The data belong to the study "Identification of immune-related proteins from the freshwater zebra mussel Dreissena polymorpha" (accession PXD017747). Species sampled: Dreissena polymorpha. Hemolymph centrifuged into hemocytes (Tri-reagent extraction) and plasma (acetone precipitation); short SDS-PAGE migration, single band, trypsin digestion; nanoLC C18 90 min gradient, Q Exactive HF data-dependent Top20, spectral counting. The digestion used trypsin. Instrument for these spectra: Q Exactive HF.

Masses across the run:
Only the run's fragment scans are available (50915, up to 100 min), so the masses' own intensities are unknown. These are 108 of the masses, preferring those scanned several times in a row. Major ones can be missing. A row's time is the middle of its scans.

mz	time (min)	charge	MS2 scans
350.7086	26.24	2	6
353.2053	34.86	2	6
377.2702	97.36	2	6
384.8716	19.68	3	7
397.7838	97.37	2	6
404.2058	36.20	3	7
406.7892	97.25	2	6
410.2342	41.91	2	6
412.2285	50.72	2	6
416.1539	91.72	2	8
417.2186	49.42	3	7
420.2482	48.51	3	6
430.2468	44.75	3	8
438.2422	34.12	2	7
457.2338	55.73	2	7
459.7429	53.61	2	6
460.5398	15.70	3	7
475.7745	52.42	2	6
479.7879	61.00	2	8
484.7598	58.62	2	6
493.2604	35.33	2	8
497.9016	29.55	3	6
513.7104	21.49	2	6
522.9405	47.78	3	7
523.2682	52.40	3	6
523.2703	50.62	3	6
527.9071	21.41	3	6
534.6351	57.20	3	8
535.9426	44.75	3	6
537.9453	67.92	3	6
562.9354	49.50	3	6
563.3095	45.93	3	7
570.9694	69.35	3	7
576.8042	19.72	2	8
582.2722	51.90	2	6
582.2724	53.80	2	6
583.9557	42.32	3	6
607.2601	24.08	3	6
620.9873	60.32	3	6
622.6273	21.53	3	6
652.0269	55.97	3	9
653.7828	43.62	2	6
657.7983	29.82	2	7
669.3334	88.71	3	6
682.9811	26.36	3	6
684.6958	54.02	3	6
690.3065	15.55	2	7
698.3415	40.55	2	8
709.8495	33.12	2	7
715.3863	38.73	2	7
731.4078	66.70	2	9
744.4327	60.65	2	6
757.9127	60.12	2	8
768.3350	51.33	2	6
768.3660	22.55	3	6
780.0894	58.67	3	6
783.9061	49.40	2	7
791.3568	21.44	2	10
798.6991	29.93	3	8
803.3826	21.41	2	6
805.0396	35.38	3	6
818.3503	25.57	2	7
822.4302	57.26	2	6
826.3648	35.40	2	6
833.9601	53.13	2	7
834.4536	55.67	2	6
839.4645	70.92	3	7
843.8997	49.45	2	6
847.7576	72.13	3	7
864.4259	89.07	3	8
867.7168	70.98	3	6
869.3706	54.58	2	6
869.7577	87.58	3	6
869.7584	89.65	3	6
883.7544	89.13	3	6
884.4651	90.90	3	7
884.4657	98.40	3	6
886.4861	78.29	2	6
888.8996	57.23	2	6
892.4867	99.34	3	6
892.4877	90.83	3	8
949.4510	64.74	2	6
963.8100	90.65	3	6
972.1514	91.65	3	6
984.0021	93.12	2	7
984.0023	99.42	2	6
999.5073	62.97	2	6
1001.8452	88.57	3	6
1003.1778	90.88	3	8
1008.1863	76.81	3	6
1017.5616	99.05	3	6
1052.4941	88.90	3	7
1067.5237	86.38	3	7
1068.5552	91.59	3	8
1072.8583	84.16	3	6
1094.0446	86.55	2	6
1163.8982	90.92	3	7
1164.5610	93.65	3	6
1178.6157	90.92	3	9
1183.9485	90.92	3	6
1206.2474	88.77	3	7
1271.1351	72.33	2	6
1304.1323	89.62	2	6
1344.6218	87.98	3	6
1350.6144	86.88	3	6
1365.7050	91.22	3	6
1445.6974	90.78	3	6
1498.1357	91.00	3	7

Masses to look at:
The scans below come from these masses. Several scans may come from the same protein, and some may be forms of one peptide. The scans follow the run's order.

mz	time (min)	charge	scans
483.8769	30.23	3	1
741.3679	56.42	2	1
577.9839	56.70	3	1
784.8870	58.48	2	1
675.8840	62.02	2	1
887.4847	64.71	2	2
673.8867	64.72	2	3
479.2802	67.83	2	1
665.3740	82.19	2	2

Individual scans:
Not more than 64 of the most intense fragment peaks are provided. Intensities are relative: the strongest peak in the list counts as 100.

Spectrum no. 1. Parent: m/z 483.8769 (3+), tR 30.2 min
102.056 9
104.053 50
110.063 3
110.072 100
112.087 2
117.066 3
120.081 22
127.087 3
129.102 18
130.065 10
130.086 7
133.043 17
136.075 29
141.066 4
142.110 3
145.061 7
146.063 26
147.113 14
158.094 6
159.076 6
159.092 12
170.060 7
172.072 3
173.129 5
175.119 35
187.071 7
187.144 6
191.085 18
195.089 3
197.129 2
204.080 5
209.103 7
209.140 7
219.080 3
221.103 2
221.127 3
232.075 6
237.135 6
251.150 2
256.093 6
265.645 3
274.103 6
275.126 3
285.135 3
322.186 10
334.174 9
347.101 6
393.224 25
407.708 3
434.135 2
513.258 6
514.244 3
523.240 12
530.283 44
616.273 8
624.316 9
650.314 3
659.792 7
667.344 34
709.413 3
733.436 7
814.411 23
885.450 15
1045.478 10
What each peak is:
ion	m/z
imm(E)	102.056
imm(M)	104.053
imm(H)	110.072
imm(R-NH3)	112.087
internal SG-CO	117.066
imm(F)	120.081
imm(C(cam))	133.043
internal SG	145.061
y1-NH3	158.094
internal GE-CO	159.076
y1	175.119
internal GE	187.071
a2	191.085
internal C[Carbamidomethyl]A-CO	204.080
internal HA	209.103
b2	219.080
internal C[Carbamidomethyl]A	232.075
internal SGE-H2O	256.093
y4++	265.645
internal SGE	274.103
internal HH	275.126
internal FH	285.135
y2	322.186
y5++	334.174
internal GEC[Carbamidomethyl]	347.101
y3	393.224
y6++	407.708
internal SGEC[Carbamidomethyl]	434.135
y4-NH3	513.258
y8++	523.240
y4	530.283
y10++	616.273
y5-NH3	650.314
y11++	659.792
y5	667.344
y6	814.411
y7	885.450
y8	1045.478
Candidate: MSGEC[Carbamidomethyl]AFHHAFR
P(correct): 0.99
Source protein: Aldose 1-epimerase (DPMN_086920, A0A9D4KT75)

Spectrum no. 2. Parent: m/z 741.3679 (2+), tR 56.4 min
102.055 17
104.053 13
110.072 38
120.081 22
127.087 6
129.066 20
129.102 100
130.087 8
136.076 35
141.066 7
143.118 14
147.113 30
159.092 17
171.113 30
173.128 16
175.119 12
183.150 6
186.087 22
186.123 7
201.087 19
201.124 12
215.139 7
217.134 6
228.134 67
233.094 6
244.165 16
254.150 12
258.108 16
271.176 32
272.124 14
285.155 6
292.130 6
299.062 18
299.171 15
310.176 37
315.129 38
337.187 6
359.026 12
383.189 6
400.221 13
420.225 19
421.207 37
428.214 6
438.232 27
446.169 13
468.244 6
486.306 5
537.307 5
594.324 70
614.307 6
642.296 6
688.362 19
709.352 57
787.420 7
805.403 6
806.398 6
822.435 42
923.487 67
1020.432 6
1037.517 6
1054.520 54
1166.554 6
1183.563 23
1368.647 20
What each peak is:
ion	m/z
imm(E)	102.055
imm(M)	104.053
internal GA	129.066
y1-H2O	129.102
y1-NH3	130.087
imm(Y)	136.076
a2	143.118
y1	147.113
b2	171.113
internal GGA	186.087
internal AE	201.087
internal TI	215.139
b3	228.134
internal MT	233.094
internal GAE	258.108
a4	271.176
internal DGV	272.124
internal GVQ	285.155
internal QY	292.130
b4	299.171
y2	310.176
internal GGAE	315.129
a5	400.221
y3-H2O	420.225
y3-NH3	421.207
b5	428.214
y3	438.232
y4	537.307
y5	594.324
b7-H2O	642.296
y6	709.352
y7-NH3	805.403
y7	822.435
y8	923.487
y9	1054.520
y10	1183.563
y13	1368.647
Candidate: IGGAEMTIDGVQYK
P(correct): 0.99
Source protein: Aldose 1-epimerase (DPMN_086920, A0A9D4KT75)

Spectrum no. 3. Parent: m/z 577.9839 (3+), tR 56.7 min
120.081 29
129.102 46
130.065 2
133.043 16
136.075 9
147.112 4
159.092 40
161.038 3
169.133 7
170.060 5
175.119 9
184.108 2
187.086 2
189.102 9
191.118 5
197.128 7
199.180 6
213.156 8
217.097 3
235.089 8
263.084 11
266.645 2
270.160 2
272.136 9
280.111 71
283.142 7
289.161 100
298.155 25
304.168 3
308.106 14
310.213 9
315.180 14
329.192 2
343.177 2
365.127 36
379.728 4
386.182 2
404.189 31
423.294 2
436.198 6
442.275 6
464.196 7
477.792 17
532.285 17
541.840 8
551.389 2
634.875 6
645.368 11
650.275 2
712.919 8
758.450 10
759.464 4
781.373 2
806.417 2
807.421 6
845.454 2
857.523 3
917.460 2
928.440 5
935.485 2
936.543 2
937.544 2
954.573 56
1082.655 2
What each peak is:
ion	m/z
imm(F)	120.081
a1	133.043
imm(W)	159.092
internal PV-CO	169.133
y1	175.119
internal PV	197.128
y4++	266.645
y2-NH3	272.136
a2	280.111
y2	289.161
internal FGV	304.168
b2	308.106
internal PVL	310.213
internal WK	315.180
internal GVW	343.177
b3	365.127
y6++	379.728
y3	404.189
internal PVLL	423.294
a4	436.198
b4	464.196
y8++	477.792
y4	532.285
y9++	541.840
internal PVLLK	551.389
y10++	634.875
y5	645.368
b5	650.275
y12++	712.919
y6	758.450
y7	857.523
y8-NH3	937.544
y8	954.573
y9	1082.655
Candidate: C[Carbamidomethyl]FGVWKPVLLKN[Deamidated]NR
P(correct): 0.99
Source protein: Platelet-derived growth factor (PDGF) family profile domain-containing protein (DPMN_116218, A0A9D4QTC7)

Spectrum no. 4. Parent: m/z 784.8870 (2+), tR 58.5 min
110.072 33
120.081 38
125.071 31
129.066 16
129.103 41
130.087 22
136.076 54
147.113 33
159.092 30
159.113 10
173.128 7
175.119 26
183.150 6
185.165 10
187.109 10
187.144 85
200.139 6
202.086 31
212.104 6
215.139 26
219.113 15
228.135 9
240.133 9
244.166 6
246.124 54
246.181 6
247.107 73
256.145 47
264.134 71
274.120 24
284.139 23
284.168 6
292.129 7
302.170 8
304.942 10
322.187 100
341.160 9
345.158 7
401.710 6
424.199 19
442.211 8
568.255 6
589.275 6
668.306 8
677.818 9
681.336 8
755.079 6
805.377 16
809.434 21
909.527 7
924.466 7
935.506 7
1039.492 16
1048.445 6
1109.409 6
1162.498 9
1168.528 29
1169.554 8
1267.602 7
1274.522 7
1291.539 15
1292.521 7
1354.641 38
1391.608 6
What each peak is:
ion	m/z
imm(F)	120.081
y1	175.119
a2	187.144
b2	215.139
b3	302.170
y2	322.187
y4	568.255
y11++	677.818
y5	681.336
y6	809.434
y7	924.466
y8	1039.492
y9	1168.528
y10	1267.602
y11	1354.641
Candidate: TISVEDDKIMDFR
P(correct): 0.99
Source protein: Aldose 1-epimerase (DPMN_086920, A0A9D4KT75)

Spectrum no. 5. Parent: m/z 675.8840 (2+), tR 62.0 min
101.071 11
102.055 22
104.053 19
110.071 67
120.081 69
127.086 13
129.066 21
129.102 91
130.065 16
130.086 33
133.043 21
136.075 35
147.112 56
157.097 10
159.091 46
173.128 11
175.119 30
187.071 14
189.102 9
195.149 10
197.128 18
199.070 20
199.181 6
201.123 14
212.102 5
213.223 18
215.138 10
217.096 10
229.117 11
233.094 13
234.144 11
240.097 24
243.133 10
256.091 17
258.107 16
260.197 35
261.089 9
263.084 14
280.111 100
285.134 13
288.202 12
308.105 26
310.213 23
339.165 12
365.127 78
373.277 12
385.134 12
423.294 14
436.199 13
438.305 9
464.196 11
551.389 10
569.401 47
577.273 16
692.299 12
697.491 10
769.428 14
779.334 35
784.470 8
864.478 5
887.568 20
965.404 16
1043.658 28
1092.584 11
Against scan 3, this peptide measures about 381.18 Da lighter. Recurring here: that scan's b2, b3 and b4.
What each peak is:
ion	m/z
imm(F)	120.081
y1-H2O	129.102
y1-NH3	130.086
a1	133.043
y1	147.112
internal GV	157.097
imm(W)	159.091
internal PV	197.128
y2	260.197
a2	280.111
b2	308.105
internal PVL	310.213
b3	365.127
y3	373.277
internal PVLL	423.294
a4	436.199
internal KPVL	438.305
b4	464.196
y5	569.401
y6	697.491
y7	887.568
y9	1043.658
Candidate: C[Carbamidomethyl]FGVW[Trp->Kynurenin]KPVLLK
P(correct): 0.90
Source protein: Platelet-derived growth factor (PDGF) family profile domain-containing protein (DPMN_116218, A0A9D4QTC7)

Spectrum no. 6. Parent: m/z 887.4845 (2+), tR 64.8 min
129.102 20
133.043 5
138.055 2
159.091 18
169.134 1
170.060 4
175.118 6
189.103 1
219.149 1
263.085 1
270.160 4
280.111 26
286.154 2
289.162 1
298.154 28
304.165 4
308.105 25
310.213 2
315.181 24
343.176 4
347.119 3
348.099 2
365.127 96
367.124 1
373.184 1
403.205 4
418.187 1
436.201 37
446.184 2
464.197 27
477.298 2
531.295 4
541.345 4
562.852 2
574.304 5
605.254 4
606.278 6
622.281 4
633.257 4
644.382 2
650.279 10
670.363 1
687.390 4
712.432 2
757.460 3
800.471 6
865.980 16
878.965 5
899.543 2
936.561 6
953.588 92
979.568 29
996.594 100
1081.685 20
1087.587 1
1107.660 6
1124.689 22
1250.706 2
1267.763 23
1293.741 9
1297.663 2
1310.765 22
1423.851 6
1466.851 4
Against scan 3, the neutral mass is about 42.02 Da heavier. Recurring here: that scan's b2, b3, b4, b5, y1 and y2. Moved by the same mass: scan 3's y4 to 574.304, y5 to 687.390, y6 to 800.471, y7 to 899.543, y8 to 996.594.
What each peak is:
ion	m/z
a1	133.043
imm(W)	159.091
y1	175.118
a2	280.111
internal VW	286.154
y2	289.162
internal FGV	304.165
b2	308.105
internal PVL	310.213
internal WK	315.181
internal GVW	343.176
b3-H2O	347.119
b3	365.127
y3	403.205
a4	436.201
b4-H2O	446.184
b4	464.197
y9++	562.852
y4	574.304
a5	622.281
b5	650.279
y5-NH3	670.363
y5	687.390
y6	800.471
prec-NH3++	878.965
y7	899.543
y8-NH3	979.568
y8	996.594
b9	1087.587
y9-NH3	1107.660
y9	1124.689
y10-NH3	1293.741
y10	1310.765
y12	1466.851
Candidate: C[Carbamidomethyl]FGVWKPVLLK[Carbamyl]NNR
P(correct): 0.90
Source protein: Platelet-derived growth factor (PDGF) family profile domain-containing protein (DPMN_116218, A0A9D4QTC7)

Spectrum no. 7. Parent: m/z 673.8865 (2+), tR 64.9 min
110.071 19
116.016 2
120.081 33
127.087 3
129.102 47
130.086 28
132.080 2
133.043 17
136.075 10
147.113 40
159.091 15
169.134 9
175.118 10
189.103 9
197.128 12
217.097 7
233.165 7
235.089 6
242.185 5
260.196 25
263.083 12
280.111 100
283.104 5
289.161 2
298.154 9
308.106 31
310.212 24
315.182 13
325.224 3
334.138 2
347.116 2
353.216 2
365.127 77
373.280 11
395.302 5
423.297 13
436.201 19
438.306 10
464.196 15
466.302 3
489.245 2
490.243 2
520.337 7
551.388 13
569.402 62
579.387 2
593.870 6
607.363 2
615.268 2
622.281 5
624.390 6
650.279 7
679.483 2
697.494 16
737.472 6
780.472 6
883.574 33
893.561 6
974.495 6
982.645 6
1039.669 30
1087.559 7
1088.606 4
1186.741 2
Against scan 5, this peptide measures about 4.00 Da lighter. Shared peaks include that scan's b2, b3, b4, y1, y2, y3, y5 and y6. Shifted by that mass: scan 5's y7 to 883.574, y9 to 1039.669.
What each peak is:
ion	m/z
imm(F)	120.081
y1-H2O	129.102
y1-NH3	130.086
a1	133.043
y1	147.113
imm(W)	159.091
internal PV-CO	169.134
internal PV	197.128
y2-H2O	242.185
y2	260.196
a2	280.111
b2	308.106
internal PVL	310.212
internal WK	315.182
internal KPV	325.224
b3-H2O	347.116
b3	365.127
y3	373.280
internal PVLL	423.297
a4	436.201
internal KPVL	438.306
b4	464.196
internal FGVW	490.243
y9++	520.337
y5	569.402
y10++	593.870
a5	622.281
b5	650.279
y6	697.494
y7	883.574
b8	974.495
y8	982.645
y9	1039.669
y10	1186.741
Candidate: C[Carbamidomethyl]FGVWKPVLLK
P(correct): 0.99
Source protein: Platelet-derived growth factor (PDGF) family profile domain-containing protein (DPMN_116218, A0A9D4QTC7)

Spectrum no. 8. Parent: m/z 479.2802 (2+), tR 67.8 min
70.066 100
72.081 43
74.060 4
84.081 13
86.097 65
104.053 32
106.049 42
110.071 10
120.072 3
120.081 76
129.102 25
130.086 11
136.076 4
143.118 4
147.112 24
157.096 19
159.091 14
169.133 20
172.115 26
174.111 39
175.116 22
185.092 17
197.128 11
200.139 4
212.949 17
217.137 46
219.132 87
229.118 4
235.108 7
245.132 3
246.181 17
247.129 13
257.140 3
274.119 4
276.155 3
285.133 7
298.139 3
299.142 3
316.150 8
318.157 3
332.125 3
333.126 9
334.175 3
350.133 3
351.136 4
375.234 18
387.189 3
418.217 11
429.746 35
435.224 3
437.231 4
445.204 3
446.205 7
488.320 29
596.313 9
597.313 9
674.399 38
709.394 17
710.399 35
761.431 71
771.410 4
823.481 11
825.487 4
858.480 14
What each peak is:
ion	m/z
imm(P)	70.066
imm(V)	72.081
imm(L/I)	86.097
imm(W)	159.091
a2	169.133
y1	175.116
b2	197.128
y3	375.234
y7++	429.746
y4	488.320
y5	674.399
y6	761.431
y7	858.480
Candidate: VPSWLSLR
P(correct): 0.95
Source protein: Stanniocalcin (DPMN_115961, A0A9D4KMP2)

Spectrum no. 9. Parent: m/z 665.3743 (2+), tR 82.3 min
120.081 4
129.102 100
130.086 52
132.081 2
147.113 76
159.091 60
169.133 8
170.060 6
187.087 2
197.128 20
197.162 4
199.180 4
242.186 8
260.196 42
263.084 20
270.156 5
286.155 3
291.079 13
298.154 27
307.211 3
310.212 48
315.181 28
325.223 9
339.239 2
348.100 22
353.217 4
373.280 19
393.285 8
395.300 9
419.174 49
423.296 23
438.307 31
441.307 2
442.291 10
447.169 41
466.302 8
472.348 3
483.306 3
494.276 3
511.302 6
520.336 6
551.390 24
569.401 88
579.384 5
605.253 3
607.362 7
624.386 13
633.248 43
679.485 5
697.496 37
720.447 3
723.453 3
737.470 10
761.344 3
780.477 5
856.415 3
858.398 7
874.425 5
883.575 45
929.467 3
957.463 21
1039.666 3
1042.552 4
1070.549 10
Against scan 7, the neutral mass is about 17.02 Da lighter. Recurring here: scan 7's y1, y2, y3, y5, y6, y7, y9 and y9++. Moved by the same mass: that scan's b2 to 291.079, b3 to 348.100, b4 to 447.169, b5 to 633.248, b8 to 957.463.
What each peak is:
ion	m/z
imm(F)	120.081
y1-H2O	129.102
y1-NH3	130.086
y1	147.113
imm(W)	159.091
internal PV-CO	169.133
internal PV	197.128
y2-H2O	242.186
y2	260.196
a2	263.084
internal VW	286.155
b2	291.079
internal PVL	310.212
internal WK	315.181
internal KPV	325.223
b3	348.100
y3	373.280
a4	419.174
internal PVLL	423.296
internal KPVL	438.307
y7++	442.291
b4	447.169
y4	472.348
internal VWKP	511.302
y9++	520.336
y5	569.401
a5	605.253
b5	633.248
y6	697.496
b6	761.344
b7	858.398
y7	883.575
a8	929.467
b8	957.463
y9	1039.666
a9	1042.552
b9	1070.549
Candidate: C[Pyro-carbamidomethyl]FGVWKPVLLK
P(correct): 0.75
Other contenders: another sequence or form, probability 0.25
Source protein: Platelet-derived growth factor (PDGF) family profile domain-containing protein (DPMN_116218, A0A9D4QTC7), if the peptide is right

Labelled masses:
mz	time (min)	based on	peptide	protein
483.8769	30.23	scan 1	MSGEC[Carbamidomethyl]AFHHAFR	Aldose 1-epimerase (A0A9D4KT75)
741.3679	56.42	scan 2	IGGAEMTIDGVQYK	Aldose 1-epimerase (A0A9D4KT75)
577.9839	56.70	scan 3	C[Carbamidomethyl]FGVWKPVLLKN[Deamidated]NR	Platelet-derived growth factor (PDGF) family profile domain-containing protein (A0A9D4QTC7)
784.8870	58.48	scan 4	TISVEDDKIMDFR	Aldose 1-epimerase (A0A9D4KT75)
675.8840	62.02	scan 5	C[Carbamidomethyl]FGVW[Trp->Kynurenin]KPVLLK	Platelet-derived growth factor (PDGF) family profile domain-containing protein (A0A9D4QTC7)
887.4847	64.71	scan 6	C[Carbamidomethyl]FGVWKPVLLK[Carbamyl]NNR	Platelet-derived growth factor (PDGF) family profile domain-containing protein (A0A9D4QTC7)
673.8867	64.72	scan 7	C[Carbamidomethyl]FGVWKPVLLK	Platelet-derived growth factor (PDGF) family profile domain-containing protein (A0A9D4QTC7)
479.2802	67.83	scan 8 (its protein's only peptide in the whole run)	VPSWLSLR	Stanniocalcin (A0A9D4KMP2) (rests on one peptide)
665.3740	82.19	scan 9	C[Pyro-carbamidomethyl]FGVWKPVLLK (uncertain)	Platelet-derived growth factor (PDGF) family profile domain-containing protein (A0A9D4QTC7), if the peptide is right

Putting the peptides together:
- Scans 1, 2 and 4: 3 peptides of Aldose 1-epimerase (DPMN_086920, A0A9D4KT75). These scans cover residues 84-97, 218-230 and 243-254 of its 353 residues.
- Scans 3, 5, 6 and 7: 2 peptides of Platelet-derived growth factor (PDGF) family profile domain-containing protein (DPMN_116218, A0A9D4QTC7). These scans cover residues 341-354 of its 363 residues. Scan 9 may belong here too.